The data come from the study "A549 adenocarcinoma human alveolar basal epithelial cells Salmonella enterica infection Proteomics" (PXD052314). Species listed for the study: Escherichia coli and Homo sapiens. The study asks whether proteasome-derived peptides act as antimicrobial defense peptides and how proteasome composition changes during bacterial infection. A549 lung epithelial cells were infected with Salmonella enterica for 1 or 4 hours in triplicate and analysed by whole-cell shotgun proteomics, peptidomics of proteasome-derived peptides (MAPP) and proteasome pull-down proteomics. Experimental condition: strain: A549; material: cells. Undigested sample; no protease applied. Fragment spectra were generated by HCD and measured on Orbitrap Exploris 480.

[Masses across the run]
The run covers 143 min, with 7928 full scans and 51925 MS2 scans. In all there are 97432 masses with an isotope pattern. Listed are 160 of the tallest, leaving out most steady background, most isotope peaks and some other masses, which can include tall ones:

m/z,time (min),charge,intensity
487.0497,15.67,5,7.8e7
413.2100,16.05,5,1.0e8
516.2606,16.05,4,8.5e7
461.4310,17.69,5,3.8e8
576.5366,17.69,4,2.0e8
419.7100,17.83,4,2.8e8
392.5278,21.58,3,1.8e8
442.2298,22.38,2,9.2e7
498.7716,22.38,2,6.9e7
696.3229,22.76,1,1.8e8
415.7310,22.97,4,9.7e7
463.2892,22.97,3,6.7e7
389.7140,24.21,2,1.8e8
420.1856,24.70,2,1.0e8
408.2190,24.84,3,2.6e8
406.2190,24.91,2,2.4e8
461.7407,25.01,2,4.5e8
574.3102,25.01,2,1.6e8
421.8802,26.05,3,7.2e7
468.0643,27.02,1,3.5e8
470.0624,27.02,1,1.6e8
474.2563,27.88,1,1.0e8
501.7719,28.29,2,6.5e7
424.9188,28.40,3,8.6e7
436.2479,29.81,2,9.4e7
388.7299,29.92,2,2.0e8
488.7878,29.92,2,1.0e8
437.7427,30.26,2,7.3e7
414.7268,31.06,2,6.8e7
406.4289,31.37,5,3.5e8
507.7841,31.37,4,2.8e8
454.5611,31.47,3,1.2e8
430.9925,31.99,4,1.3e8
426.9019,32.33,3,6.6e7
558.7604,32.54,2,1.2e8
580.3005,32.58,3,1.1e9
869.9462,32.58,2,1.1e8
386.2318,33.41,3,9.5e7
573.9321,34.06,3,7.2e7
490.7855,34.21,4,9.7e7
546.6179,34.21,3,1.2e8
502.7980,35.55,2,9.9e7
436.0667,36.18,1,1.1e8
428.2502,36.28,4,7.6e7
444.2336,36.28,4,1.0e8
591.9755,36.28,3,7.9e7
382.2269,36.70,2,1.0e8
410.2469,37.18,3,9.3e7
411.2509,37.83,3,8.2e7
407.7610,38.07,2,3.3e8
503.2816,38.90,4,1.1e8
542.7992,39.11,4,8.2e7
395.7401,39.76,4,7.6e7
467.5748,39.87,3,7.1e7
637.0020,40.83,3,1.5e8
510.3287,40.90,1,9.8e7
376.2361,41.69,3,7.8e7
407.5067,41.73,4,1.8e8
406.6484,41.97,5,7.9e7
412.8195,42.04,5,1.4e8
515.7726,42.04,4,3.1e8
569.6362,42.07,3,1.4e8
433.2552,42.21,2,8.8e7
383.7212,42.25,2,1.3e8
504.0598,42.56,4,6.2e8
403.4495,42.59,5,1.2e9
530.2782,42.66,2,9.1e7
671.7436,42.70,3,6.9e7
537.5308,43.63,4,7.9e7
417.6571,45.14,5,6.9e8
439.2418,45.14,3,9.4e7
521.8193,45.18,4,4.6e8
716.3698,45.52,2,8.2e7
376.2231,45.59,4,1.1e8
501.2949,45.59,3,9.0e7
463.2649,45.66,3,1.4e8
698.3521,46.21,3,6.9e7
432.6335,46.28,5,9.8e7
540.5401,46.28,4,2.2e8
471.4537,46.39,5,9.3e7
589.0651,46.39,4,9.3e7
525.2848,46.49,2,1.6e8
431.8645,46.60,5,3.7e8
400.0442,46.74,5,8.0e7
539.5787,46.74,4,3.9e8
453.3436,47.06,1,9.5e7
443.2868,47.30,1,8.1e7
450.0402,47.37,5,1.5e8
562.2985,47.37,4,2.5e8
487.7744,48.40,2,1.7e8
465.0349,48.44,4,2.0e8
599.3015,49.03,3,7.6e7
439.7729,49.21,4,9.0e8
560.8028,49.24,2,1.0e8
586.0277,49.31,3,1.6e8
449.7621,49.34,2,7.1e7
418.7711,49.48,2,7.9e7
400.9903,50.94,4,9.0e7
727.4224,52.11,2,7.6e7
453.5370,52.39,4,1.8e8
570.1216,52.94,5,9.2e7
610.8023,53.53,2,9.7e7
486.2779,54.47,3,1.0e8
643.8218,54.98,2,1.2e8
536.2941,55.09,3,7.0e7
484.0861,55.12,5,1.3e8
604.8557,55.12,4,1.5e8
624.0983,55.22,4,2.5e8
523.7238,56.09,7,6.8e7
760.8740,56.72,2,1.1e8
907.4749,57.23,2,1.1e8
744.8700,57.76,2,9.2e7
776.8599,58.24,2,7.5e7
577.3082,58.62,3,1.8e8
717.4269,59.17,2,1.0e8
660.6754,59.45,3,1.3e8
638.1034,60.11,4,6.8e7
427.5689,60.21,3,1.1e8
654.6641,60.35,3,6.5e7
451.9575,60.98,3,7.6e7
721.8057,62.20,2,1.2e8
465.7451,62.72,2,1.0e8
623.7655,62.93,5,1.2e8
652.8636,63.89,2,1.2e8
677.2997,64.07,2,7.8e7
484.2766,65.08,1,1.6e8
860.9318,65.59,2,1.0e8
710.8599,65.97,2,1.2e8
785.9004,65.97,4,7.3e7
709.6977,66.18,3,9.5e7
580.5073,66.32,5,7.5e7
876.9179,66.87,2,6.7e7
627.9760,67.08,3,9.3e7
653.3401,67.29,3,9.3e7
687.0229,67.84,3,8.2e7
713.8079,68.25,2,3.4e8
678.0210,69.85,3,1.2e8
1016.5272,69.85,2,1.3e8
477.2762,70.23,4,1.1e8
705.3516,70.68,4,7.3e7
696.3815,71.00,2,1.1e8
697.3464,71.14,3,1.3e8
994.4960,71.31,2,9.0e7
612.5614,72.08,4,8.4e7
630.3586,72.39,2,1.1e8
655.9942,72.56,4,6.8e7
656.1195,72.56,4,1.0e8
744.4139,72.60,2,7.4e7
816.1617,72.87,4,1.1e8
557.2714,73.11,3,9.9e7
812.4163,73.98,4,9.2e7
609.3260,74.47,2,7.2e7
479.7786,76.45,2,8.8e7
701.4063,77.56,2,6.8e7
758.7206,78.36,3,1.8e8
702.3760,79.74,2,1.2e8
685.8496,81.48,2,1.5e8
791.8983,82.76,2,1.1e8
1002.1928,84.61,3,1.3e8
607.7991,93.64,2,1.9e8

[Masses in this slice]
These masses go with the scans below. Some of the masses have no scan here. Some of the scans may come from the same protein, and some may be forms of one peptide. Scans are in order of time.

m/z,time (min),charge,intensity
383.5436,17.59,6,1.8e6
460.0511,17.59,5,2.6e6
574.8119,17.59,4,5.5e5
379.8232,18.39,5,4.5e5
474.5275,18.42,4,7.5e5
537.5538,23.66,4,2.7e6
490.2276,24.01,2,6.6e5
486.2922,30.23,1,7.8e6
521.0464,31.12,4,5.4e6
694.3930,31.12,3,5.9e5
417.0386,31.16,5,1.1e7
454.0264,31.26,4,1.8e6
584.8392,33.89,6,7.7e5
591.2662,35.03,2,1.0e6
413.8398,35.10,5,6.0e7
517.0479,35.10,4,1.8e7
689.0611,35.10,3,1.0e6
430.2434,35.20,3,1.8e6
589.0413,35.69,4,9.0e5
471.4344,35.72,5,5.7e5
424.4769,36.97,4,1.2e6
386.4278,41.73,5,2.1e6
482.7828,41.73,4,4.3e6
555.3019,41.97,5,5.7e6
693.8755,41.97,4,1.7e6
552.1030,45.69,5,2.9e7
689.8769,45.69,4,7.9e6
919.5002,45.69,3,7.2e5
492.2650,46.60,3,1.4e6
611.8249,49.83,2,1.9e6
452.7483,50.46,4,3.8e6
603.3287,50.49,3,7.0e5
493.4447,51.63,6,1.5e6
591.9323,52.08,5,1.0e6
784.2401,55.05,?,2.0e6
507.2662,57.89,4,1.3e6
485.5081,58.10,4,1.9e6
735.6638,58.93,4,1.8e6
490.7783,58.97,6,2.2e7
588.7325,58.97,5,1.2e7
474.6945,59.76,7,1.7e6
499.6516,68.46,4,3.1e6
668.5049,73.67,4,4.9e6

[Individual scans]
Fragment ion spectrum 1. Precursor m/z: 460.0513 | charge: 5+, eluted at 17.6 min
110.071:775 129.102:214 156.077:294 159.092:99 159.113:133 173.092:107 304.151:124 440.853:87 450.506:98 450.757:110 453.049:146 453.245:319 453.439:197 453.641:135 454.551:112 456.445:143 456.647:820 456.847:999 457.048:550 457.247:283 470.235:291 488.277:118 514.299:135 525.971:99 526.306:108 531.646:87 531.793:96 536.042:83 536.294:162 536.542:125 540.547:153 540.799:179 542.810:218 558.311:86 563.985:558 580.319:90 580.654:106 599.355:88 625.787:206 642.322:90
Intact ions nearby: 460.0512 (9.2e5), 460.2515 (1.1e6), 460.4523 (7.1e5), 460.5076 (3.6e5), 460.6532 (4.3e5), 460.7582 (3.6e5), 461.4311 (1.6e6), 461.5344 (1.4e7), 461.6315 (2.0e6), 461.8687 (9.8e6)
Labelled peaks: 156.08 y1 +H | 470.24 y4 +GKE | 304.15 y5^2 +H | 488.28 b12^3 | 525.97 b13^3 +L | 563.99 b14^3 +N | 456.45 p-18^5 | 456.65 p-17^5 | 110.07 imm. H | 159.09 imm. W | 456.85 p-17^5+i | 457.05 p-17^5+2i | 457.25 p-17^5+3i | 526.31 b13^3+i
Sequences that fit:
  QRIIRTGRTGHWLNHGKEH (confidence 90%)
Source protein: N(6)-adenosine-methyltransferase catalytic subunit METTL3 (METTL3, Q86U44)

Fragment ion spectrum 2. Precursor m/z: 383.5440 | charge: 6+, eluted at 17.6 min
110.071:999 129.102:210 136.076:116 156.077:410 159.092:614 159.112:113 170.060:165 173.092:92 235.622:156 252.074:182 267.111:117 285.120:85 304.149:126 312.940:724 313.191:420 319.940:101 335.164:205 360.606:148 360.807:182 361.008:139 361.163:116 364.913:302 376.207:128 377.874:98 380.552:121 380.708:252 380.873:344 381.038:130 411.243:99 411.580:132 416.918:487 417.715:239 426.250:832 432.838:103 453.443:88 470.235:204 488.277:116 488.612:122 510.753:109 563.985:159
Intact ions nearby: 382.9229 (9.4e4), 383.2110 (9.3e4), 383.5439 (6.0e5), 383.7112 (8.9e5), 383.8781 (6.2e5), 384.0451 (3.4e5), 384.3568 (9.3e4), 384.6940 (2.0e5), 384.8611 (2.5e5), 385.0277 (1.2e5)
The same neutral mass as scan 1, in a different charge state and at about the same time. Recurring here: scan 1's b12^3, b14^3, y1, y4 and y5^2.
Labelled peaks: 156.08 y1 +H | 285.12 y2 +E | 470.24 y4 +GK | 235.62 y4^2 | 304.15 y5^2 +H | 417.72 y7^2 +LN | 510.75 y8^2 +W | 426.25 b11^3 | 488.28 b12^3 +W | 563.99 b14^3 +LN | 267.11 y2-18 | 380.71 p-17^6 | 110.07 imm. H | 159.09 imm. W | 380.87 p-17^6+i | 381.04 p-17^6+2i | 488.61 b12^3+i
Sequences that fit:
  QRIIRTGRTGHWLNHGKEH (confidence 90%)
Source protein: N(6)-adenosine-methyltransferase catalytic subunit METTL3 (METTL3, Q86U44)

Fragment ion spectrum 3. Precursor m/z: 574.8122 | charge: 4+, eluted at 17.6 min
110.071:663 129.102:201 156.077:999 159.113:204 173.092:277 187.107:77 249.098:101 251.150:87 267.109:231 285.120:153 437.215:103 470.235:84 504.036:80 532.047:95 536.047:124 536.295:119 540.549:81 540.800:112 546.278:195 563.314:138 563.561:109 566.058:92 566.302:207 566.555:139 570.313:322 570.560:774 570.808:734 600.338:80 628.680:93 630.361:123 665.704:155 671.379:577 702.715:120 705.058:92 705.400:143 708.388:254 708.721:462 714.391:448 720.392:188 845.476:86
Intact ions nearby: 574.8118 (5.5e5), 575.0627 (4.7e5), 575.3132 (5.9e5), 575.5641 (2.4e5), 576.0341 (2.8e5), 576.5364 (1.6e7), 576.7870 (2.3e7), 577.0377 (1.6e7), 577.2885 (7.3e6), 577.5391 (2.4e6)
Same neutral mass as scan 2, at another charge and at about the same time. Recurring here: that scan's y1, y2 and y4.
Labelled peaks: 156.08 y1 +H | 285.12 y2 +E | 470.24 y4 +GK | 845.48 b14^2 | 628.68 b16^3 +HG | 671.38 b17^3 +K | 714.39 b18^3 +E | 267.11 y2-18 | 630.36 b11-17^2 | 570.31 p-18^4 | 570.56 p-17^4 | 110.07 imm. H | 570.81 p-17^4+i
Sequences that fit:
  QRIIRTGRTGHWLNHGKEH (confidence 90%)
Source protein: N(6)-adenosine-methyltransferase catalytic subunit METTL3 (METTL3, Q86U44)

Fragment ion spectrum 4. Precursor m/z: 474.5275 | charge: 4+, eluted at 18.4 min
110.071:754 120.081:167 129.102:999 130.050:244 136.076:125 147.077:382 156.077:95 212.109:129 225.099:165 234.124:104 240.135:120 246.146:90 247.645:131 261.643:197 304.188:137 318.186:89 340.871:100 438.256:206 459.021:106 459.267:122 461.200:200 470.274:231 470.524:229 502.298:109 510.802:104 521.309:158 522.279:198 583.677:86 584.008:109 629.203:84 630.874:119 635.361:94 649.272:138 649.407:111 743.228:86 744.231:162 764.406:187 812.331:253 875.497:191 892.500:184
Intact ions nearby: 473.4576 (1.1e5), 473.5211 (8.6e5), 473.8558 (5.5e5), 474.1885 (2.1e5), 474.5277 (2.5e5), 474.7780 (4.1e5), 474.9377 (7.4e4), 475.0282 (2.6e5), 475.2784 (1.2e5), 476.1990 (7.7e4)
Labelled peaks: 147.08 y1 +Q | 246.15 y2 +V | 521.31 y4 +FK | 649.41 y5 +K | 875.50 y7 +PE | 438.26 y7^2 | 502.30 y8^2 +K | 630.87 y10^2 +EK | 212.11 b3^2 +HRE | 522.28 b4 +V | 261.64 b4^2 | 635.36 b5 +I | 318.19 b5^2 | 764.41 b6 +E | 892.50 b7 +K | 510.80 b8^2 +K | 340.87 b8^3 | 583.68 b14^3 | 130.05 y1-17 | 470.27 p-17^4 | 110.07 imm. H | 120.08 imm. F | 470.52 p-17^4+i | 584.01 b14^3+i
Sequences that fit:
  HREVIEKKPEKFKVQ (confidence 99%)
Source protein: Phosphatidate phosphatase LPIN1 (LPIN1, Q14693)

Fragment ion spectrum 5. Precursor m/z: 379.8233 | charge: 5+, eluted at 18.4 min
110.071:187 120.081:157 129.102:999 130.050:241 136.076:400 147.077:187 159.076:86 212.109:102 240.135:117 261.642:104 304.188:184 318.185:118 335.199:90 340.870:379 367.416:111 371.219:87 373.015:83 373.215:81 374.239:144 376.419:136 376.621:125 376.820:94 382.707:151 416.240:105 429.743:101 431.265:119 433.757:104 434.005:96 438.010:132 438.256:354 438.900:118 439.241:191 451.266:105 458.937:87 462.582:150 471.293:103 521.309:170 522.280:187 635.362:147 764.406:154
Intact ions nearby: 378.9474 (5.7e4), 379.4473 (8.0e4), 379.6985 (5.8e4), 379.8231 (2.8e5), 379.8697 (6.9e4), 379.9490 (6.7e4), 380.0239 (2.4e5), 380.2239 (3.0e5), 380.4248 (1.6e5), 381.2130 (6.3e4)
The same neutral mass as scan 4, at another charge and at about the same time. The peaks in common include scan 4's b4^2, b5, b5^2, b6, b8^3, y1, y4 and y7^2.
Labelled peaks: 147.08 y1 +Q | 374.24 y3 +KV | 521.31 y4 +F | 438.26 y7^2 +PEK | 335.20 y8^3 +K | 212.11 b3^2 +HRE | 522.28 b4 +V | 261.64 b4^2 | 635.36 b5 +I | 318.19 b5^2 | 764.41 b6 +E | 382.71 b6^2 | 340.87 b8^3 +KK | 416.24 b10^3 +PE | 458.94 b11^3 +K | 130.05 y1-17 | 429.74 y7-17^2 | 376.42 p-17^5 | 110.07 imm. H | 120.08 imm. F | 376.62 p-17^5+i | 376.82 p-17^5+2i
Sequences that fit:
  HREVIEKKPEKFKVQ (confidence 99%)
Source protein: Phosphatidate phosphatase LPIN1 (LPIN1, Q14693)

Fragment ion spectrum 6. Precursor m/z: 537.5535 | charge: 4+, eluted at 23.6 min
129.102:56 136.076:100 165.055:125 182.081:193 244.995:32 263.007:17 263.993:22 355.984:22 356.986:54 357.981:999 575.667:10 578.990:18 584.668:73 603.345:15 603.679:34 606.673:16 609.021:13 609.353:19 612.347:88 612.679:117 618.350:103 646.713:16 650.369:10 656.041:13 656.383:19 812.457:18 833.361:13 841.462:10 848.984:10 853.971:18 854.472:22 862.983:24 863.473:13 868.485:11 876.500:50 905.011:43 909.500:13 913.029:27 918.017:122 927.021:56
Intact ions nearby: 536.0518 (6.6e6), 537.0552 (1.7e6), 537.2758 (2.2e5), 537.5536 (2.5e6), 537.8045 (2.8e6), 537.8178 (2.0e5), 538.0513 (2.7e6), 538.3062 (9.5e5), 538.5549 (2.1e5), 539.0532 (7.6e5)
Labelled peaks: 182.08 y1 +Y | 876.50 b15^2 | 584.67 b15^3 | 927.02 b16^2 +T | 618.35 b16^3 | 656.04 b17^3 +L | 918.02 b16-18^2 | 136.08 imm. Y
Sequences that fit:
  KNIEKIKRPRSSNAETLY (confidence 60%)
  anything else (confidence 40%)
Source protein: Proteasome activator complex subunit 3 (PSME3, P61289), if the peptide is right

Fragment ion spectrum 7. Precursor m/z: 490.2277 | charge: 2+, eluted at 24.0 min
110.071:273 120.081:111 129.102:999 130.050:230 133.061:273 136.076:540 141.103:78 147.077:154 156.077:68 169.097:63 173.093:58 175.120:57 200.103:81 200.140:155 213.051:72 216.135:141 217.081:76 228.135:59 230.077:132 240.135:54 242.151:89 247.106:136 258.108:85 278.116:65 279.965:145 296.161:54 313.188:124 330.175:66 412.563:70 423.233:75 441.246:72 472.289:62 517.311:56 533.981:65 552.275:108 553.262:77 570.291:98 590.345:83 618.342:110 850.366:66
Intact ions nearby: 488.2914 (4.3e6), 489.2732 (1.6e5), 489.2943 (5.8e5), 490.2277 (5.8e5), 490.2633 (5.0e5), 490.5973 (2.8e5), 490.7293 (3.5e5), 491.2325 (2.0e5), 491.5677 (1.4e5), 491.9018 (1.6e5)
Labelled peaks: 133.06 y1 +N | 247.11 y2 +N | 200.10 b2 +QA | 313.19 b3 +L | 441.25 b4 +Q | 570.29 b5 +E | 230.08 y2-17 | 296.16 b3-17 | 423.23 b4-18 | 552.28 b5-18 | 553.26 b5-17 | 136.08 imm. Y
Sequences that fit:
  QALQEYNN (confidence 99%)
Source protein: Eukaryotic translation initiation factor 3 subunit H (EIF3H, O15372)

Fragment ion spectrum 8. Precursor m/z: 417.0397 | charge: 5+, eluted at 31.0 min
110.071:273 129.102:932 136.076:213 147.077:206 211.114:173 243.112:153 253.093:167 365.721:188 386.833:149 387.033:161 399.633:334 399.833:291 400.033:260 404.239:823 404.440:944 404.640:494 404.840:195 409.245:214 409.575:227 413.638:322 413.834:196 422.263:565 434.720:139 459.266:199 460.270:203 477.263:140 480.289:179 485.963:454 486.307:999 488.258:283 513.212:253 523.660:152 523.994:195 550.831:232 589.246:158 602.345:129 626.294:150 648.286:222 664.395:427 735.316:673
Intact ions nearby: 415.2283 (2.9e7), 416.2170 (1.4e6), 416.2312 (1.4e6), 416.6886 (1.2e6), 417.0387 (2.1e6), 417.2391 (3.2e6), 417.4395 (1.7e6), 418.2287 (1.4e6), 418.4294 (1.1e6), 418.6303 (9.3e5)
Labelled peaks: 602.35 y5 | 365.72 y6^2 +K | 422.26 y7^2 +I | 486.31 y8^2 +K | 550.83 y9^2 +E | 664.40 y11^2 +NI | 485.96 y12^3 +K | 523.66 y13^3 +L | 253.09 b2 +HD | 513.21 b4 +M(ox)I | 626.29 b5 +L | 434.72 b7^2 +KN | 404.24 p-64^5 | 413.64 p-17^5 | 110.07 imm. H | 404.44 p-64^5+i | 404.64 p-64^5+2i | 404.84 p-64^5+3i | 413.83 p-17^5+i | 523.99 y13^3+i
Sequences that fit:
  HDM(ox)ILKNIEKIKRPRSS (confidence 99%)
Source protein: Proteasome activator complex subunit 3 (PSME3, P61289)

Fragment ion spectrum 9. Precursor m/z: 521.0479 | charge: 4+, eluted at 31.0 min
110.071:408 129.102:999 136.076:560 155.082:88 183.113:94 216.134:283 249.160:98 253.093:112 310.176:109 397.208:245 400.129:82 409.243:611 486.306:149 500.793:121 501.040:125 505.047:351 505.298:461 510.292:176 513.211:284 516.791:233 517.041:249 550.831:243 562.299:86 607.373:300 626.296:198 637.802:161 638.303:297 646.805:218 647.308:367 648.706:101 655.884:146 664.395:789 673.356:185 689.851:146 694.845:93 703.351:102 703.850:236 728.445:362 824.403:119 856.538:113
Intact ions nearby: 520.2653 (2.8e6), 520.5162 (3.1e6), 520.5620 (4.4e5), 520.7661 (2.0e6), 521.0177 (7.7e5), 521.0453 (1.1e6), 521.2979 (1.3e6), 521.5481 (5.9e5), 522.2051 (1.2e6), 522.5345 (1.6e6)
The same neutral mass as scan 8, at another charge and at about the same time. Recurring here: that scan's b2, b4, b5, y8^2, y9^2 and y11^2.
Labelled peaks: 486.31 y8^2 | 550.83 y9^2 +E | 607.37 y10^2 +I | 664.40 y11^2 +N | 728.45 y12^2 +K | 648.71 y16^3 | 253.09 b2 +HD | 400.13 b3 +M(ox) | 513.21 b4 +I | 626.30 b5 +L | 655.88 y11-17^2 | 562.30 b5-64 | 505.05 p-64^4 | 516.79 p-17^4 | 110.07 imm. H | 505.30 p-64^4+i | 517.04 p-17^4+i
Sequences that fit:
  HDM(ox)ILKNIEKIKRPRSS (confidence 99%)
Source protein: Proteasome activator complex subunit 3 (PSME3, P61289)

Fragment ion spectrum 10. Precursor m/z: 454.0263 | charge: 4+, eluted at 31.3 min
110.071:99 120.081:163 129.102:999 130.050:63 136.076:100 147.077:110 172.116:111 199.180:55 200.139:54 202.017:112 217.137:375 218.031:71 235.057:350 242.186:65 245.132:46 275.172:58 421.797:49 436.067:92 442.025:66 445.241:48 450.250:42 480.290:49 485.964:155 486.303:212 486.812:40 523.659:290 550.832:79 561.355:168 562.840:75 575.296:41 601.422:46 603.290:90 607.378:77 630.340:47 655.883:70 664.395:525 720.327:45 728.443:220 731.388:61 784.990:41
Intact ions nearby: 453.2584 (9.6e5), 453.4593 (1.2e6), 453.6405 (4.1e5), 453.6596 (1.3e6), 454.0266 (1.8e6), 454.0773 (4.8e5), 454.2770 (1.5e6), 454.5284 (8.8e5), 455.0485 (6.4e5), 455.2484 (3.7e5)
Relative to scan 8, the neutral mass is about 268.09 Da lighter. The peaks in common include scan 8's y9^2, y11^2, y12^3 and y13^3. Moved by the same mass: scan 8's b4 to 245.13 (b2 here).
Labelled peaks: 550.83 y9^2 | 607.38 y10^2 +I | 664.40 y11^2 +N | 728.44 y12^2 +K | 485.96 y12^3 | 784.99 y13^2 +L | 523.66 y13^3 | 561.36 y14^3 +I | 245.13 b2 +MI | 655.88 y11-17^2 | 217.14 a2 | 242.19 internal-LK | 486.30 y12^3+i
Sequences that fit:
  MILKNIEKIKRPRSS (confidence 90%)
Source protein: Proteasome activator complex subunit 3 (PSME3, P61289)

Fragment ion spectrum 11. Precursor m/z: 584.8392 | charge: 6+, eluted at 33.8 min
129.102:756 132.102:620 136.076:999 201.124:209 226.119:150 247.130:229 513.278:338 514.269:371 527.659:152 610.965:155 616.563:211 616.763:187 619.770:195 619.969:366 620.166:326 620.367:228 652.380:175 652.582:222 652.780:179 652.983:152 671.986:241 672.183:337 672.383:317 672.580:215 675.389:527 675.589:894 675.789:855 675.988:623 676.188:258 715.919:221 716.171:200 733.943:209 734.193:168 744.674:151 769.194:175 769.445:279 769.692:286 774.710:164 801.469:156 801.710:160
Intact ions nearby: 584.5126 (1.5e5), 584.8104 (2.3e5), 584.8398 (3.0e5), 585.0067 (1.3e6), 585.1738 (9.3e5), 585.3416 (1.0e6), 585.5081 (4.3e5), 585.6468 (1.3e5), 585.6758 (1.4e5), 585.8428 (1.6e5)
Labelled peaks: no assignments
Sequences that fit: none found

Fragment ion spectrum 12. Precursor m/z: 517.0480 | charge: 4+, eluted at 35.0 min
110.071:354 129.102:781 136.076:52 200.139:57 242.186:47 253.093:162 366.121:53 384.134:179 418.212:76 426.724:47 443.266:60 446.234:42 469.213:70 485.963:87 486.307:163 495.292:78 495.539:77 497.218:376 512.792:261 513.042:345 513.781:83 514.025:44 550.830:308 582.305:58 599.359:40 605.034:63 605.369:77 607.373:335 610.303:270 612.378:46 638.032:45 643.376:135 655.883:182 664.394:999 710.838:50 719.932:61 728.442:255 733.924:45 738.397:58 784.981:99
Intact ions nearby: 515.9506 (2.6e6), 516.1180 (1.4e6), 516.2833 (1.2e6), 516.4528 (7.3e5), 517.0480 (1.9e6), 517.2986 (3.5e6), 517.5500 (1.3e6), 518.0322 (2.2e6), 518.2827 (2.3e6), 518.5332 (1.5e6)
Relative to scan 8, this peptide measures about 16.00 Da lighter. The peaks in common include that scan's b2, y8^2, y9^2, y11^2 and y12^3. Moved by the same mass, divided by the ion's charge: scan 8's b4 to 497.22, b5 to 610.30, b7^2 to 426.72.
Labelled peaks: 446.23 y4 | 486.31 y8^2 | 550.83 y9^2 +E | 607.37 y10^2 +I | 664.39 y11^2 +N | 443.27 y11^3 | 728.44 y12^2 +K | 485.96 y12^3 | 784.98 y13^2 +L | 605.03 y15^3 +MI | 643.38 y16^3 +D | 253.09 b2 +HD | 384.13 b3 +M | 497.22 b4 +I | 610.30 b5 +L | 738.40 b6 +K | 426.72 b7^2 +N | 655.88 y11-17^2 | 719.93 y12-17^2 | 366.12 b3-18 | 418.21 b7-17^2 | 582.31 a5 | 512.79 p-17^4 | 242.19 internal-LK | 110.07 imm. H | 513.04 p-17^4+i | 605.37 y15^3+i
Sequences that fit:
  HDMILKNIEKIKRPRSS (confidence 99%)
Source protein: Proteasome activator complex subunit 3 (PSME3, P61289)

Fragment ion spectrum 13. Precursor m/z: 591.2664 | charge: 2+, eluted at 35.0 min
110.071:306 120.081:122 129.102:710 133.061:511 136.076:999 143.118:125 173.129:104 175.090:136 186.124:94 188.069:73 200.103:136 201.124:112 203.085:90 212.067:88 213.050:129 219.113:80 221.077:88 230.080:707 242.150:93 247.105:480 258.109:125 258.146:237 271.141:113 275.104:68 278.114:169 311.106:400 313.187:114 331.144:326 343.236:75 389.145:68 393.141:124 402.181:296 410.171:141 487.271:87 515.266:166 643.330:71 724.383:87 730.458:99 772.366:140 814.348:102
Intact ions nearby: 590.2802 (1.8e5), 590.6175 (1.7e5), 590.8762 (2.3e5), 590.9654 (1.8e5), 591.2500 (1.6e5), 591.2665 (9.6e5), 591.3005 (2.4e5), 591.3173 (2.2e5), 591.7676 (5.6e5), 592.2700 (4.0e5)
Compared with scan 7, the neutral mass is about 202.08 Da heavier. Shared peaks include that scan's y1 and y2. Shifted by that mass: scan 7's b2 to 402.18 (b4 here), b3 to 515.27 (b5 here), b4 to 643.33 (b6 here), b5 to 772.37 (b7 here).
Labelled peaks: 133.06 y1 +N | 247.11 y2 +N | 410.17 y3 +Y | 203.09 b2 +MA | 331.14 b3 +Q | 402.18 b4 +A | 515.27 b5 +L | 643.33 b6 +Q | 772.37 b7 +E | 230.08 y2-17 | 393.14 y3-17 | 175.09 a2 | 487.27 a5 | 200.10 internal-AQ | 242.15 internal-LQ | 258.11 internal-QE | 271.14 internal-AQA | 278.11 internal-YN | 313.19 internal-QAL | 136.08 imm. Y
Sequences that fit:
  MAQALQEYNN (confidence 99%)
Source protein: Eukaryotic translation initiation factor 3 subunit H (EIF3H, O15372)

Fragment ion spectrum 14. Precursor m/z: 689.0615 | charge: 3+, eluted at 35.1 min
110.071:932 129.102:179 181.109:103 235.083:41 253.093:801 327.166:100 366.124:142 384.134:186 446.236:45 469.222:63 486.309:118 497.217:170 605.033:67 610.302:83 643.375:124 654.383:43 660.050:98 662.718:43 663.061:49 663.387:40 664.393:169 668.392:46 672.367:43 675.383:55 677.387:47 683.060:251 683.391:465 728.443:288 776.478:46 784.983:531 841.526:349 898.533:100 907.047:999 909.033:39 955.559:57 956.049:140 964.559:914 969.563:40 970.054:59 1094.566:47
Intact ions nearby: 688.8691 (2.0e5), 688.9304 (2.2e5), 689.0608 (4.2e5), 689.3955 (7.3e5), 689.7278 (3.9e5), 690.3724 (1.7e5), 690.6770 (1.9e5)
The same neutral mass as scan 12, at another charge and at about the same time. Shared peaks include scan 12's b5, y4, y8^2, y11^2, y12^2, y13^2, y15^3 and y16^3.
Labelled peaks: 446.24 y4 | 486.31 y8^2 | 664.39 y11^2 +NIE | 728.44 y12^2 +K | 784.98 y13^2 +L | 841.53 y14^2 +I | 907.05 y15^2 +M | 605.03 y15^3 | 964.56 y16^2 +D | 643.38 y16^3 | 253.09 b2 +HD | 384.13 b3 +M | 497.22 b4 +I | 610.30 b5 +L | 1094.57 b9 | 776.48 y13-17^2 | 898.53 y15-17^2 | 955.56 y16-18^2 | 956.05 y16-17^2 | 235.08 b2-18 | 366.12 b3-18 | 469.22 a4 | 683.06 p-18^3 | 683.39 p-17^3 | 110.07 imm. H
Sequences that fit:
  HDMILKNIEKIKRPRSS (confidence 99%)
Source protein: Proteasome activator complex subunit 3 (PSME3, P61289)

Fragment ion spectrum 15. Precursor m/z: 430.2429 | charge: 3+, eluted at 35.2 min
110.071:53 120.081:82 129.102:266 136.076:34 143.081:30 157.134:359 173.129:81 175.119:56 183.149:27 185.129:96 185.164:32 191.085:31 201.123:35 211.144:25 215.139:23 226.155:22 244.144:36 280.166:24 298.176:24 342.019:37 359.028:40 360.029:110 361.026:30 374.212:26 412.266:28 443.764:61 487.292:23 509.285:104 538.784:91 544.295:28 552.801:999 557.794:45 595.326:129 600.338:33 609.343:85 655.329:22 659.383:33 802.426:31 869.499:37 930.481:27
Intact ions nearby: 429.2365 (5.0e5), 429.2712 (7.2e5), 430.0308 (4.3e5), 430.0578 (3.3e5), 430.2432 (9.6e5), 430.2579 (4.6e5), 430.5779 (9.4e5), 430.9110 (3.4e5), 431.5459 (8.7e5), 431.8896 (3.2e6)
Labelled peaks: 175.12 y1 +R | 374.21 y3 +AQ | 659.38 y6 +ATL | 443.76 y8^2 +AR | 509.29 y9^2 +M | 552.80 y10^2 +S | 609.34 y11^2 +L | 185.13 b2 +AL | 802.43 b8 | 869.50 y8-17 | 600.34 y11-18^2 | 157.13 a2 | 173.13 internal-LS-28 | 201.12 internal-LS | 215.14 internal-TL
Sequences that fit:
  ALSMARATLAQR (confidence 99%)
Source protein: MYG1 exonuclease (MYG1, Q9HB07)

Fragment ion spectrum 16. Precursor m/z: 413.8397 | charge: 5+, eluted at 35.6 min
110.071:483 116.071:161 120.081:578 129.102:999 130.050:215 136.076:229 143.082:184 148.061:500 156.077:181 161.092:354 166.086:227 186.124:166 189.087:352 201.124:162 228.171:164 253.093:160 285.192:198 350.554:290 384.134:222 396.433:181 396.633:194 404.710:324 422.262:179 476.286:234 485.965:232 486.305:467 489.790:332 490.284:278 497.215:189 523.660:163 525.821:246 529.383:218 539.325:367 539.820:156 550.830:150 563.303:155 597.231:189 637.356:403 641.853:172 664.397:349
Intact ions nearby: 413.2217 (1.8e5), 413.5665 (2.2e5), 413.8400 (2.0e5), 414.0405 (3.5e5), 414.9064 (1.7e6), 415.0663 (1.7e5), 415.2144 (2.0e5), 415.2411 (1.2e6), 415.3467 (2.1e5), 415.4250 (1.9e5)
Same neutral mass as scan 14, in a different charge state. The peaks in common include that scan's b2, b3, b4, y8^2 and y11^2.
Labelled peaks: 422.26 y7^2 | 486.31 y8^2 +K | 550.83 y9^2 +E | 664.40 y11^2 +NI | 485.97 y12^3 +K | 523.66 y13^3 +L | 253.09 b2 +HD | 384.13 b3 +M | 497.22 b4 +I | 110.07 imm. H
Sequences that fit:
  HDMILKNIEKIKRPRSS (confidence 99%)
Source protein: Proteasome activator complex subunit 3 (PSME3, P61289)

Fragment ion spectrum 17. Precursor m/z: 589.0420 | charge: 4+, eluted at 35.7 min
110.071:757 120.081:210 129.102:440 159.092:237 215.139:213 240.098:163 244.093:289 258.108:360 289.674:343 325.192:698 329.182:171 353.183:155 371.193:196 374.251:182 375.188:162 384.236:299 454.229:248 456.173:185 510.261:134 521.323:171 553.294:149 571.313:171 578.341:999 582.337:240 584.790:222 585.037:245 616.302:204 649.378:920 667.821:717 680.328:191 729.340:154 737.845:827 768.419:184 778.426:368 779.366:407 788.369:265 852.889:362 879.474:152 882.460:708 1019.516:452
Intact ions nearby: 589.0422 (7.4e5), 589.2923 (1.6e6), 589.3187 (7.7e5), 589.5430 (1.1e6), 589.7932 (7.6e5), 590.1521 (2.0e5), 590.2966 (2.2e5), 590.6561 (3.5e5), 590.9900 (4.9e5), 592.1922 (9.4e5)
Labelled peaks: 374.25 y3 +KRA | 521.32 y4 +F | 578.34 y5 +G | 289.67 y5^2 | 649.38 y6 +A | 325.19 y6^2 | 778.43 y7 +E | 879.47 y8 +T | 667.82 y12^2 | 384.24 b3 +RLN | 582.34 b5 +PT | 768.42 b6 +W | 882.46 b7 +N | 1019.52 b8 +H | 510.26 b8^2 | 616.30 b10^2 +PD | 680.33 b11^2 +Q | 737.85 b12^2 +D | 788.37 b13^2 +T | 852.89 b14^2 +E | 779.37 b13-18^2 | 584.79 p-17^4 | 240.10 internal-EAG-18 | 244.09 internal-DQ | 258.11 internal-EAG | 456.17 internal-PDQD | 110.07 imm. H | 120.08 imm. F | 159.09 imm. W | 585.04 p-17^4+i
Sequences that fit:
  RLNPTWNHPDQDTEAGFKRA (confidence 99%)
Source protein: MYG1 exonuclease (MYG1, Q9HB07)

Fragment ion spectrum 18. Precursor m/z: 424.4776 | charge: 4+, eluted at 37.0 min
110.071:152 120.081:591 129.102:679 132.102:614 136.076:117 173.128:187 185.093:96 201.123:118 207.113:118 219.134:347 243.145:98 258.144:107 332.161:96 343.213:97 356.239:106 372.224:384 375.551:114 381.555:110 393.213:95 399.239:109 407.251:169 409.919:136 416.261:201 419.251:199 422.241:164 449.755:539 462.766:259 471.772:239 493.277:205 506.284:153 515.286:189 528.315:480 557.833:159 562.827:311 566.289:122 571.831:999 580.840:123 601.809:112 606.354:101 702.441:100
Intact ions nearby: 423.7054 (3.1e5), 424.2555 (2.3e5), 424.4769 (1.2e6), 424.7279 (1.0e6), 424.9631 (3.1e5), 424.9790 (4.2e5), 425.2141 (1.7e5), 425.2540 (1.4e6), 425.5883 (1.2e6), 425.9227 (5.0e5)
Labelled peaks: 422.24 y3 +FQK | 493.28 y4 +A | 185.09 b2 +PS | 332.16 b3 +F | 566.29 b10^2 | 601.81 b11^2 +A | 129.10 y1-18 | 258.14 y2-17 | 120.08 imm. F
Sequences that fit:
  PSFLGKRTDEAAFQK (confidence 90%)
Source protein: Protein S100-A4 (S100A4, P26447)

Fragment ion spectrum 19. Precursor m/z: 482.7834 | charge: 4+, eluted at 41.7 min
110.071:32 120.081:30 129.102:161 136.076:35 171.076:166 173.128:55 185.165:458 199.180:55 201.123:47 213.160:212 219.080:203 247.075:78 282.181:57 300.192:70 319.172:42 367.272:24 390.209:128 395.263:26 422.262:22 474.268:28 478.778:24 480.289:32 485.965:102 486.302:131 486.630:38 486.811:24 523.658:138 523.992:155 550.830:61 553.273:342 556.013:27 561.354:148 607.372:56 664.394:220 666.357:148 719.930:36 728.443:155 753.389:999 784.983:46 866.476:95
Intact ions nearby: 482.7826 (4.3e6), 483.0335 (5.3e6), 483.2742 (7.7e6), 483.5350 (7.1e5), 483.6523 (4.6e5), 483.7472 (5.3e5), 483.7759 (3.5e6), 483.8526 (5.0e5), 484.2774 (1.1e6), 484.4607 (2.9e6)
Compared with scan 10, the neutral mass is about 115.03 Da heavier. The peaks in common include scan 10's y9^2, y10^2, y11^2, y12^2, y12^3, y13^2, y13^3 and y14^3.
Labelled peaks: 422.26 y7^2 | 550.83 y9^2 +EK | 607.37 y10^2 +I | 664.39 y11^2 +N | 728.44 y12^2 +K | 485.97 y12^3 | 784.98 y13^2 +L | 523.66 y13^3 | 561.35 y14^3 +I | 247.08 b2 +DM | 719.93 y12-17^2 | 219.08 a2 | 486.30 y12^3+i | 523.99 y13^3+i
Sequences that fit:
  DMILKNIEKIKRPRSS (confidence 99%)
Source protein: Proteasome activator complex subunit 3 (PSME3, P61289)

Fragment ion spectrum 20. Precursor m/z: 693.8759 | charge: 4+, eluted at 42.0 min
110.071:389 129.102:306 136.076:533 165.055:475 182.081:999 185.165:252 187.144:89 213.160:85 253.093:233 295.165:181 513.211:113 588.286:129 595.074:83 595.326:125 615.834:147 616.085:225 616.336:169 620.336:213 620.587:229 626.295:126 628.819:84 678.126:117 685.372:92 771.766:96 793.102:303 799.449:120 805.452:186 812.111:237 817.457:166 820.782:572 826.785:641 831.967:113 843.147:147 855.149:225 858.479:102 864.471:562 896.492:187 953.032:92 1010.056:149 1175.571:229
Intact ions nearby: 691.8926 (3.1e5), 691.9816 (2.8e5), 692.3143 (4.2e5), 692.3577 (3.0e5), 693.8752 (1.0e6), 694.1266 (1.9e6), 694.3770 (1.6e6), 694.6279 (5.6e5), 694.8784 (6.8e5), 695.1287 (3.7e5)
Against scan 9, the neutral mass is about 691.31 Da heavier. Shared peaks include that scan's b2, b4 and b5. Moved by the same mass, divided by the ion's charge: that scan's y8^2 to 831.97 (y14^2 here), y9^2 to 896.49 (y15^2 here), y10^2 to 953.03 (y16^2 here), y11^2 to 1010.06 (y17^2 here).
Labelled peaks: 182.08 y1 +Y | 295.17 y2 +L | 831.97 y14^2 | 896.49 y15^2 +E | 953.03 y16^2 +I | 1010.06 y17^2 +N | 253.09 b2 +HD | 513.21 b4 +M(ox)I | 626.30 b5 +L | 793.10 b20^3 | 826.79 b21^3 +T | 864.47 b22^3 +L | 858.48 b14-17^2 | 110.07 imm. H | 136.08 imm. Y
Sequences that fit:
  HDM(ox)ILKNIEKIKRPRSSNAETLY (confidence 90%)
Source protein: Proteasome activator complex subunit 3 (PSME3, P61289)

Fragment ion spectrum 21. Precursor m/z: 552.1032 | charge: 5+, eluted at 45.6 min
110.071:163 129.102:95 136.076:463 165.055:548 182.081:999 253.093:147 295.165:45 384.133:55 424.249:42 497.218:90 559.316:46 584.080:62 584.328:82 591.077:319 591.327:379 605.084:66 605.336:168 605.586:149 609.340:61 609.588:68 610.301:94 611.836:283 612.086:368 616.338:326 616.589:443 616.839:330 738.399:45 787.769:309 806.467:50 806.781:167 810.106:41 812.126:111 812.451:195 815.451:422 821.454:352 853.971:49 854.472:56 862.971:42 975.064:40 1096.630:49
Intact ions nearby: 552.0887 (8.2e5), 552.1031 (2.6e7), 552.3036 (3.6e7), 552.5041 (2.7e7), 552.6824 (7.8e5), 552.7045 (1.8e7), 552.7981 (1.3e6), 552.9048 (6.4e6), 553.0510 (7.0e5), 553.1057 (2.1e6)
Against scan 20, this peptide measures about 15.99 Da lighter. The peaks in common include scan 20's b2, y1 and y2. Shifted by that mass, divided by the ion's charge: that scan's b4 to 497.22, b5 to 610.30, b20^3 to 787.77, b21^3 to 821.45.
Labelled peaks: 182.08 y1 +Y | 295.17 y2 +L | 253.09 b2 +HD | 384.13 b3 +M | 497.22 b4 +I | 610.30 b5 +L | 738.40 b6 +K | 611.84 b10^2 | 787.77 b20^3 | 821.45 b21^3 +T | 110.07 imm. H | 136.08 imm. Y
Sequences that fit:
  HDMILKNIEKIKRPRSSNAETLY (confidence 90%)
Source protein: Proteasome activator complex subunit 3 (PSME3, P61289)

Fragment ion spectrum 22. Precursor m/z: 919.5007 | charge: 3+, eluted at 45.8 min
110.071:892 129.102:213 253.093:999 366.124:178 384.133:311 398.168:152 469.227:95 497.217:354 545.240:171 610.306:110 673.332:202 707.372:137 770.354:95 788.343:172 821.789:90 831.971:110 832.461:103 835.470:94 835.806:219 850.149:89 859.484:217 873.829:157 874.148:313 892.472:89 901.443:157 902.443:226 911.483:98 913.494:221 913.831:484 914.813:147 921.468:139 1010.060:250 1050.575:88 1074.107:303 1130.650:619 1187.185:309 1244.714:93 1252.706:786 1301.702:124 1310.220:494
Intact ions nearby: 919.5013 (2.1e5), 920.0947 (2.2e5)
The same neutral mass as scan 21, in a different charge state and at about the same time. Shared peaks include that scan's b2, b3, b4 and b5.
Labelled peaks: 831.97 y14^2 | 1010.06 y17^2 +NIE | 1074.11 y18^2 +K | 1130.65 y19^2 +L | 1187.19 y20^2 +I | 1252.71 y21^2 +M | 835.47 y21^3 | 1310.22 y22^2 +D | 253.09 b2 +HD | 384.13 b3 +M | 497.22 b4 +I | 610.31 b5 +L | 1301.70 y22-17^2 | 366.12 b3-18 | 469.23 a4 | 913.49 p-18^3 | 913.83 p-17^3 | 110.07 imm. H | 835.81 y21^3+i
Sequences that fit:
  HDMILKNIEKIKRPRSSNAETLY (confidence 90%)
Source protein: Proteasome activator complex subunit 3 (PSME3, P61289)

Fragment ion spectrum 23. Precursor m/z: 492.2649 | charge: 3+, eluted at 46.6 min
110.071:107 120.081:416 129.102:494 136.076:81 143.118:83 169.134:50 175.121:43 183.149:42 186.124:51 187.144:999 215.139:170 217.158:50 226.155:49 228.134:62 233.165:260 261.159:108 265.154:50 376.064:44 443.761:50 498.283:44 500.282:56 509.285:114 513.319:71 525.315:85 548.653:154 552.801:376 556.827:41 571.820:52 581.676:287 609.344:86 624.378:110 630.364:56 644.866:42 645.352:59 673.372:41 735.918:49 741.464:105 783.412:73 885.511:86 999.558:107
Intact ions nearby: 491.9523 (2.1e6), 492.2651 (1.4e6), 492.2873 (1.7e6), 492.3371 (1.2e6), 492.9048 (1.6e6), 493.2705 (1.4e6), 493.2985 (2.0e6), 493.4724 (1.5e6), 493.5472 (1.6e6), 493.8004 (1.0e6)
Against scan 15, the neutral mass is about 186.07 Da heavier. The peaks in common include scan 15's y1, y8^2, y9^2, y10^2 and y11^2.
Labelled peaks: 175.12 y1 +R | 443.76 y8^2 | 509.29 y9^2 +M | 552.80 y10^2 +S | 609.34 y11^2 +L | 644.87 y12^2 +A | 673.37 y13^2 +G | 999.56 y9-18 | 500.28 y9-18^2
Sequences that fit:
  EGALSMARATLAQR (confidence 99%)
Source protein: MYG1 exonuclease (MYG1, Q9HB07)

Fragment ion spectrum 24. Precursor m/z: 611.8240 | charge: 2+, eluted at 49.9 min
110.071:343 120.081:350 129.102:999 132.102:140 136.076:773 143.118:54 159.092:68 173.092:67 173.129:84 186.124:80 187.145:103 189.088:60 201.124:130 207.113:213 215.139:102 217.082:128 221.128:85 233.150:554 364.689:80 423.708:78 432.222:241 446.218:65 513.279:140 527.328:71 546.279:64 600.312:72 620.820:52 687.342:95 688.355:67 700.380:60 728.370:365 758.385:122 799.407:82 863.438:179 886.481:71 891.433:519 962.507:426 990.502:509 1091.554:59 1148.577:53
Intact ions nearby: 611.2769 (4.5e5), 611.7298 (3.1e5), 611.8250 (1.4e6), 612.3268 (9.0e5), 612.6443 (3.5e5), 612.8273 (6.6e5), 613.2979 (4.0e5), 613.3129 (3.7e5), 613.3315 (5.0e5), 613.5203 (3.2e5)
Labelled peaks: 132.10 y1 +L | 233.15 y2 +T | 217.08 b2 +SE | 600.31 b5 +LRN | 728.37 b6 +Q | 364.69 b6^2 | 891.43 b7 +Y | 446.22 b7^2 | 990.50 b8 +V | 1091.55 b9 +T | 546.28 b9^2 | 215.14 y2-18 | 189.09 a2 | 700.38 a6 | 863.44 a7 | 962.51 a8 | 173.13 internal-VT-28 | 201.12 internal-VT | 513.28 internal-ELRN | 136.08 imm. Y
Sequences that fit:
  SELRNQYVTL (confidence 99%)
Source protein: Proteasome activator complex subunit 3 (PSME3, P61289)

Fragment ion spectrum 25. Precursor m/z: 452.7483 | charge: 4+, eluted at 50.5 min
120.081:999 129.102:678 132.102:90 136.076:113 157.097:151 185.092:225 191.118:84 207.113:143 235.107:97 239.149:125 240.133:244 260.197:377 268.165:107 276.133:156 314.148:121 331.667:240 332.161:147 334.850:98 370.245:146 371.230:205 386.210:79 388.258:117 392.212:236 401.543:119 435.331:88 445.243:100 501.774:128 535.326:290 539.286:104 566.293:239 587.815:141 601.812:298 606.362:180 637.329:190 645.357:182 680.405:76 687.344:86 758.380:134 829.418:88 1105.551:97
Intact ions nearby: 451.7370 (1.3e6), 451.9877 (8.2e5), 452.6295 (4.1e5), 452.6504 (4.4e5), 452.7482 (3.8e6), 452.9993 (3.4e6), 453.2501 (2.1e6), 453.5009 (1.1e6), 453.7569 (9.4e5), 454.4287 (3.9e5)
Compared with scan 18, this peptide measures about 113.08 Da heavier. The peaks in common include that scan's b2, b3, b10^2 and b11^2. Moved by the same mass: scan 18's y3 to 535.33 (y4 here), y4 to 606.36 (y5 here).
Labelled peaks: 132.10 y1 +L | 260.20 y2 +K | 388.26 y3 +Q | 535.33 y4 +F | 268.17 y4^2 | 606.36 y5 +A | 185.09 b2 +PS | 332.16 b3 +F | 445.24 b4 +L | 501.77 b9^2 | 334.85 b9^3 | 566.29 b10^2 +E | 601.81 b11^2 +A | 401.54 b11^3 | 637.33 b12^2 +A | 370.25 y3-18 | 371.23 y3-17 | 314.15 b3-18 | 157.10 a2 | 207.11 internal-SF-28 | 235.11 internal-SF | 276.13 internal-FQ | 120.08 imm. F
Sequences that fit:
  PSFLGKRTDEAAFQKL (confidence 99%)
Source protein: Protein S100-A4 (S100A4, P26447)

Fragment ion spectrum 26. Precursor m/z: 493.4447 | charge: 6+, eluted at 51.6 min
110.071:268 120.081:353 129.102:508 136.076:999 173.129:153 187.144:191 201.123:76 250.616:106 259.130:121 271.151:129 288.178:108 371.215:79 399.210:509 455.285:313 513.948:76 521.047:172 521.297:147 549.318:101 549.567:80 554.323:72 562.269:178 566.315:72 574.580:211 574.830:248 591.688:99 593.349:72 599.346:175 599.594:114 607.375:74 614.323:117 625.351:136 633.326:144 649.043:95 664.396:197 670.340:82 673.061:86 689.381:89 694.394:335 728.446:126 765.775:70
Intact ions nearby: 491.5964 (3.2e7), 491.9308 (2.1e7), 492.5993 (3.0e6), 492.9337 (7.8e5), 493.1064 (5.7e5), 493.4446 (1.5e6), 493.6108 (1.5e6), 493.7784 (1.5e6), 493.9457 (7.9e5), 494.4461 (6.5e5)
Against scan 9, this peptide measures about 874.46 Da heavier. Recurring here: scan 9's y10^2, y11^2 and y12^2.
Labelled peaks: 607.38 y10^2 | 664.40 y11^2 +N | 728.45 y12^2 +K | 694.39 y17^3 | 765.78 y19^3 +TL | 271.15 b2 +RN | 399.21 b3 +Q | 562.27 b4 +Y | 371.22 a3 | 173.13 internal-VT-28 | 201.12 internal-VT | 110.07 imm. H | 136.08 imm. Y
Sequences that fit:
  RNQYVTLHDM(ox)ILKNIEKIKRPRSS (confidence 90%)
Source protein: Proteasome activator complex subunit 3 (PSME3, P61289)

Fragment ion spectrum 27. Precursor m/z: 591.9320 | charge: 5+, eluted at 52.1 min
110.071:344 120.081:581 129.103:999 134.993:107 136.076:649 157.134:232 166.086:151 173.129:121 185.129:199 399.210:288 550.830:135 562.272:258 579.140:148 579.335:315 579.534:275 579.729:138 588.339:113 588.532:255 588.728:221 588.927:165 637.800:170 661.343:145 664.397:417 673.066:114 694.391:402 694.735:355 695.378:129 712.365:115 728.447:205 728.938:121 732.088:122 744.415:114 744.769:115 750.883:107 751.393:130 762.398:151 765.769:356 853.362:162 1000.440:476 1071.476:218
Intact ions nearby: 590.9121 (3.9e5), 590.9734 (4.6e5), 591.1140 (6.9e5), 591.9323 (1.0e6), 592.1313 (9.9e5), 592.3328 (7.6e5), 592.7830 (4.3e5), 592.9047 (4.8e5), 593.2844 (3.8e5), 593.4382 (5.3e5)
Same neutral mass as scan 26, in a different charge state and at about the same time. Recurring here: scan 26's b3, b4, y11^2, y12^2, y17^3 and y19^3.
Labelled peaks: 550.83 y9^2 | 664.40 y11^2 +NI | 728.45 y12^2 +K | 694.39 y17^3 | 732.09 y18^3 +L | 765.77 y19^3 +T | 399.21 b3 +RNQ | 562.27 b4 +Y | 661.34 b5 +V | 762.40 b6 +T | 637.80 b10^2 | 750.88 b12^2 +IL | 588.53 p-17^5 | 110.07 imm. H | 136.08 imm. Y | 588.73 p-17^5+i | 588.93 p-17^5+2i
Sequences that fit:
  RNQYVTLHDM(ox)ILKNIEKIKRPRSS (confidence 90%)
Source protein: Proteasome activator complex subunit 3 (PSME3, P61289)

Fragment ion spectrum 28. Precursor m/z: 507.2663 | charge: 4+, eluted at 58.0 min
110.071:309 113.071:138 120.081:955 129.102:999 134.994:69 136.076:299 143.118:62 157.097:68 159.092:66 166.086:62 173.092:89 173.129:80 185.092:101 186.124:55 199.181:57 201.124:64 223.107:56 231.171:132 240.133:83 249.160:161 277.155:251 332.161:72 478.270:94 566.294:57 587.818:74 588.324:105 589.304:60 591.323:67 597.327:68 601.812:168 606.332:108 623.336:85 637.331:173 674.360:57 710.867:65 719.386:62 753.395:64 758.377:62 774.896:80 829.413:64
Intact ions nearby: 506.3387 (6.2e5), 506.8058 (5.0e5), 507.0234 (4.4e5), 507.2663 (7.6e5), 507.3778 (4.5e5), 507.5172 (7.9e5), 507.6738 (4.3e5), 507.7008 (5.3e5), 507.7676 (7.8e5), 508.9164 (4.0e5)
Relative to scan 25, the neutral mass is about 218.07 Da heavier. The peaks in common include that scan's b2, b3, b10^2, b11^2 and b12^2. Moved by the same mass: that scan's y2 to 478.27 (y4 here), y3 to 606.33 (y5 here), y4 to 753.40 (y6 here).
Labelled peaks: 478.27 y4 | 606.33 y5 +Q | 753.40 y6 +F | 185.09 b2 +PS | 332.16 b3 +F | 566.29 b10^2 | 601.81 b11^2 +A | 637.33 b12^2 +A | 710.87 b13^2 +F | 774.90 b14^2 +Q | 597.33 b16^3 +KL | 588.32 y5-18 | 589.30 y5-17 | 157.10 a2 | 120.08 imm. F
Sequences that fit:
  PSFLGKRTDEAAFQKLMS (confidence 90%)
Source protein: Protein S100-A4 (S100A4, P26447)

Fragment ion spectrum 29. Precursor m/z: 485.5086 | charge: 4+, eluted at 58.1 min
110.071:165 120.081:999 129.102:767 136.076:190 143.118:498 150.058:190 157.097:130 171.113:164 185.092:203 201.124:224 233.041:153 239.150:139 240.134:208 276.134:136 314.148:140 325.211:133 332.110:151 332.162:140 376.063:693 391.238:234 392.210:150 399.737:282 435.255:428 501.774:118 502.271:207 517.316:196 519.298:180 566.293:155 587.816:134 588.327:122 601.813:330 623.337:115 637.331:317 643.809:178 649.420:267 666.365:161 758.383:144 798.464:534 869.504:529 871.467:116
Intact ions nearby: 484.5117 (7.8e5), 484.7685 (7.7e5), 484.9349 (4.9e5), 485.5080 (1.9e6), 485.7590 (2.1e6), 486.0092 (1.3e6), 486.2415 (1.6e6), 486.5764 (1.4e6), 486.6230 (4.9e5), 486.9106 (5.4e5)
Compared with scan 28, the neutral mass is about 87.03 Da lighter. Shared peaks include that scan's b2, b3, b10^2, b11^2 and b12^2. Shifted by that mass: scan 28's y4 to 391.24 (y3 here), y5 to 519.30 (y4 here), y6 to 666.37 (y5 here).
Labelled peaks: 150.06 y1 +M | 391.24 y3 +KL | 519.30 y4 +Q | 666.37 y5 +F | 185.09 b2 +PS | 332.16 b3 +F | 502.27 b5 +LG | 501.77 b9^2 | 566.29 b10^2 +E | 601.81 b11^2 +A | 637.33 b12^2 +A | 314.15 b3-18 | 869.50 b8-18 | 435.26 b8-18^2 | 157.10 a2 | 143.12 internal-LG-28 | 171.11 internal-LG | 276.13 internal-FQ | 517.32 internal-FQKL | 120.08 imm. F
Sequences that fit:
  PSFLGKRTDEAAFQKLM (confidence 99%)
Source protein: Protein S100-A4 (S100A4, P26447)

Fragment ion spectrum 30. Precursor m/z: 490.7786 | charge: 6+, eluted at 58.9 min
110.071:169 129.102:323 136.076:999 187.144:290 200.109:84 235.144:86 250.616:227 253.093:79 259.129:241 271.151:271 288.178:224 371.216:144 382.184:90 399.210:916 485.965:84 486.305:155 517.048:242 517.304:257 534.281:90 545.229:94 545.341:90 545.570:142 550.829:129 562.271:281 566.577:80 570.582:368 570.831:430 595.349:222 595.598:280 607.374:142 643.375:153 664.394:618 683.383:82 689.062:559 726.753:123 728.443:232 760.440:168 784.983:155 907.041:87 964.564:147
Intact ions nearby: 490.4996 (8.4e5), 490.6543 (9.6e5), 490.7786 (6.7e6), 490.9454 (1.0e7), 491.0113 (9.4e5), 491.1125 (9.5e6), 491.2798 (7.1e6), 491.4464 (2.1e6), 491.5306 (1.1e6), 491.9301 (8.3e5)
Compared with scan 27, the neutral mass is about 16.00 Da lighter. Shared peaks include scan 27's b3, b4, y9^2, y11^2 and y12^2. Moved by the same mass, divided by the ion's charge: scan 27's y17^3 to 689.06, y18^3 to 726.75, y19^3 to 760.44.
Labelled peaks: 486.31 y8^2 | 550.83 y9^2 +E | 607.37 y10^2 +I | 664.39 y11^2 +N | 728.44 y12^2 +K | 485.97 y12^3 | 784.98 y13^2 +L | 907.04 y15^2 +MI | 964.56 y16^2 +D | 643.38 y16^3 | 689.06 y17^3 +H | 726.75 y18^3 +L | 760.44 y19^3 +T | 271.15 b2 +RN | 399.21 b3 +Q | 200.11 b3^2 | 562.27 b4 +Y | 382.18 b3-17 | 371.22 a3 | 534.28 a4 | 253.09 internal-HD | 110.07 imm. H | 136.08 imm. Y
Sequences that fit:
  RNQYVTLHDMILKNIEKIKRPRSS (confidence 99%)
Source protein: Proteasome activator complex subunit 3 (PSME3, P61289)

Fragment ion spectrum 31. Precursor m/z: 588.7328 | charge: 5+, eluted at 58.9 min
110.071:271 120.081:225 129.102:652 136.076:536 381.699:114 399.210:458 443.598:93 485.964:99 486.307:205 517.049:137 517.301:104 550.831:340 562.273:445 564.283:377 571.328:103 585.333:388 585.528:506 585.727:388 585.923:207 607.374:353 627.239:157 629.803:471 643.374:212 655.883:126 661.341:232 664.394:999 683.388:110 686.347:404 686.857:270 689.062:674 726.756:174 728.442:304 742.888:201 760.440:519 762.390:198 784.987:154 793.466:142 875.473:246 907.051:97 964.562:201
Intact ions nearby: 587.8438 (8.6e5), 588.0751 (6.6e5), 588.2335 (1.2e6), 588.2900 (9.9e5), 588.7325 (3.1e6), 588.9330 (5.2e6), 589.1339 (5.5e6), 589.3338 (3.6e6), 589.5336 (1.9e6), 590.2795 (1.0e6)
The same neutral mass as scan 30, at another charge and at about the same time. The peaks in common include that scan's y12^3, y13^2, y15^2, y16^2, y16^3, y17^3, y18^3 and y19^3.
Labelled peaks: 486.31 y8^2 | 550.83 y9^2 +E | 607.37 y10^2 +I | 664.39 y11^2 +N | 728.44 y12^2 +K | 485.96 y12^3 | 784.99 y13^2 +L | 907.05 y15^2 +MI | 964.56 y16^2 +D | 643.37 y16^3 | 689.06 y17^3 +H | 726.76 y18^3 +L | 760.44 y19^3 +T | 793.47 y20^3 +V | 399.21 b3 +RNQ | 562.27 b4 +Y | 661.34 b5 +V | 762.39 b6 +T | 381.70 b6^2 | 875.47 b7 +L | 564.28 b9^2 +HD | 629.80 b10^2 +M | 686.35 b11^2 +I | 742.89 b12^2 +L | 655.88 y11-17^2 | 585.33 p-17^5 | 110.07 imm. H | 136.08 imm. Y | 585.53 p-17^5+i | 585.73 p-17^5+2i | 585.92 p-17^5+3i
Sequences that fit:
  RNQYVTLHDMILKNIEKIKRPRSS (confidence 99%)
Source protein: Proteasome activator complex subunit 3 (PSME3, P61289)

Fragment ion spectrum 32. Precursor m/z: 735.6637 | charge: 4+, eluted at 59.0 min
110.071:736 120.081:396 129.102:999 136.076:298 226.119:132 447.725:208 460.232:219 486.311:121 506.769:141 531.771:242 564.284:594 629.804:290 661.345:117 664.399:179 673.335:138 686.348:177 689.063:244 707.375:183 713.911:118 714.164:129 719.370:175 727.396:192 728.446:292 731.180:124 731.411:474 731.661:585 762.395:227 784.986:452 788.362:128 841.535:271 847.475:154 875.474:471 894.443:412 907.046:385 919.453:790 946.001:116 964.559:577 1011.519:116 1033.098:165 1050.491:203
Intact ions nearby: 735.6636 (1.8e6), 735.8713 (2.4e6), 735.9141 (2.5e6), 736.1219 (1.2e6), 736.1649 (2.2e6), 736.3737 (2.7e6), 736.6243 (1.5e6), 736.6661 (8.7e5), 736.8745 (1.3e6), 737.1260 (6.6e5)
The same neutral mass as scan 31, at another charge and at about the same time. The peaks in common include scan 31's b11^2, y8^2, y11^2, y12^2, y13^2, y15^2, y16^2 and y17^3.
Labelled peaks: 486.31 y8^2 | 664.40 y11^2 +NIE | 728.45 y12^2 +K | 784.99 y13^2 +L | 841.54 y14^2 +I | 907.05 y15^2 +M | 964.56 y16^2 +D | 1033.10 y17^2 +H | 689.06 y17^3 | 661.35 b5 | 762.40 b6 +T | 875.47 b7 +L | 506.77 b8^2 +H | 564.28 b9^2 +D | 629.80 b10^2 +M | 686.35 b11^2 +I | 731.41 p-17^4 | 110.07 imm. H | 136.08 imm. Y | 731.66 p-17^4+i
Sequences that fit:
  RNQYVTLHDMILKNIEKIKRPRSS (confidence 90%)
Source protein: Proteasome activator complex subunit 3 (PSME3, P61289)

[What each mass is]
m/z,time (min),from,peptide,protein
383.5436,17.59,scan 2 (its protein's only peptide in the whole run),QRIIRTGRTGHWLNHGKEH,METTL3 (rests on one peptide)
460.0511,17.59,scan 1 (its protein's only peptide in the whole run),QRIIRTGRTGHWLNHGKEH,METTL3 (rests on one peptide)
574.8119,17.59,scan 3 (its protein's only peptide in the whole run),QRIIRTGRTGHWLNHGKEH,METTL3 (rests on one peptide)
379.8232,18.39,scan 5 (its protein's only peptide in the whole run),HREVIEKKPEKFKVQ,LPIN1 (rests on one peptide)
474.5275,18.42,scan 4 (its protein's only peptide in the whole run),HREVIEKKPEKFKVQ,LPIN1 (rests on one peptide)
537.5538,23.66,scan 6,KNIEKIKRPRSSNAETLY (uncertain),"PSME3, if the peptide is right"
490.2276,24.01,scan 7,QALQEYNN,EIF3H
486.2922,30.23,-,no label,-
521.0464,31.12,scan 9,HDM(ox)ILKNIEKIKRPRSS,PSME3
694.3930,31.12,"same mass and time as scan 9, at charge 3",HDM(ox)ILKNIEKIKRPRSS,PSME3
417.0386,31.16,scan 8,HDM(ox)ILKNIEKIKRPRSS,PSME3
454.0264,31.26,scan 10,MILKNIEKIKRPRSS,PSME3
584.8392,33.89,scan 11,no label,-
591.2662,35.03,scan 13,MAQALQEYNN,EIF3H
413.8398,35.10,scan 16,HDMILKNIEKIKRPRSS,PSME3
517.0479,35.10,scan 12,HDMILKNIEKIKRPRSS,PSME3
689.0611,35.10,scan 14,HDMILKNIEKIKRPRSS,PSME3
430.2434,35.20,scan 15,ALSMARATLAQR,MYG1
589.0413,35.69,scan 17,RLNPTWNHPDQDTEAGFKRA,MYG1
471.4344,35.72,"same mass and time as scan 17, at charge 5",RLNPTWNHPDQDTEAGFKRA,MYG1
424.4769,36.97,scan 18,PSFLGKRTDEAAFQK,S100A4
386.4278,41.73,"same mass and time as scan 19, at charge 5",DMILKNIEKIKRPRSS,PSME3
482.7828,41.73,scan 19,DMILKNIEKIKRPRSS,PSME3
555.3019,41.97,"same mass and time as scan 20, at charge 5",HDM(ox)ILKNIEKIKRPRSSNAETLY,PSME3
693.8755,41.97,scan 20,HDM(ox)ILKNIEKIKRPRSSNAETLY,PSME3
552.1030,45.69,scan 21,HDMILKNIEKIKRPRSSNAETLY,PSME3
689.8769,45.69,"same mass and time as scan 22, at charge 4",HDMILKNIEKIKRPRSSNAETLY,PSME3
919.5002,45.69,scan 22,HDMILKNIEKIKRPRSSNAETLY,PSME3
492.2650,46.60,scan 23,EGALSMARATLAQR,MYG1
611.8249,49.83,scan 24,SELRNQYVTL,PSME3
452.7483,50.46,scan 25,PSFLGKRTDEAAFQKL,S100A4
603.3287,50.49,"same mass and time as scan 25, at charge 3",PSFLGKRTDEAAFQKL,S100A4
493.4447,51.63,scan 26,RNQYVTLHDM(ox)ILKNIEKIKRPRSS,PSME3
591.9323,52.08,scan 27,RNQYVTLHDM(ox)ILKNIEKIKRPRSS,PSME3
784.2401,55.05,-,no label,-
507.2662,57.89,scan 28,PSFLGKRTDEAAFQKLMS,S100A4
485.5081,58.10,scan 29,PSFLGKRTDEAAFQKLM,S100A4
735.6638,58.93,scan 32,RNQYVTLHDMILKNIEKIKRPRSS,PSME3
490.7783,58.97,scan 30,RNQYVTLHDMILKNIEKIKRPRSS,PSME3
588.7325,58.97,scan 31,RNQYVTLHDMILKNIEKIKRPRSS,PSME3
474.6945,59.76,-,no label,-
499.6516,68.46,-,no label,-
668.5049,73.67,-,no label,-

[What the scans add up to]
- Scans 7 and 13: 2 peptides of Eukaryotic translation initiation factor 3 subunit H (EIF3H, O15372). These scans cover residues 343-352 of its 352 residues.
- Scans 8, 9, 10, 12, 14, 16, 19, 20, 21, 22, 24, 26, 27, 30, 31 and 32: 6 peptides of Proteasome activator complex subunit 3 (PSME3, P61289). These scans cover residues 222-254 of its 254 residues. Scan 6 may belong here too.
- Scans 15, 17 and 23: 3 peptides of MYG1 exonuclease (MYG1, Q9HB07). These scans cover residues 201-220 and 356-369 of its 376 residues.
- Scans 18, 25, 28 and 29: 4 peptides of Protein S100-A4 (S100A4, P26447). These scans cover residues 43-60 of its 101 residues.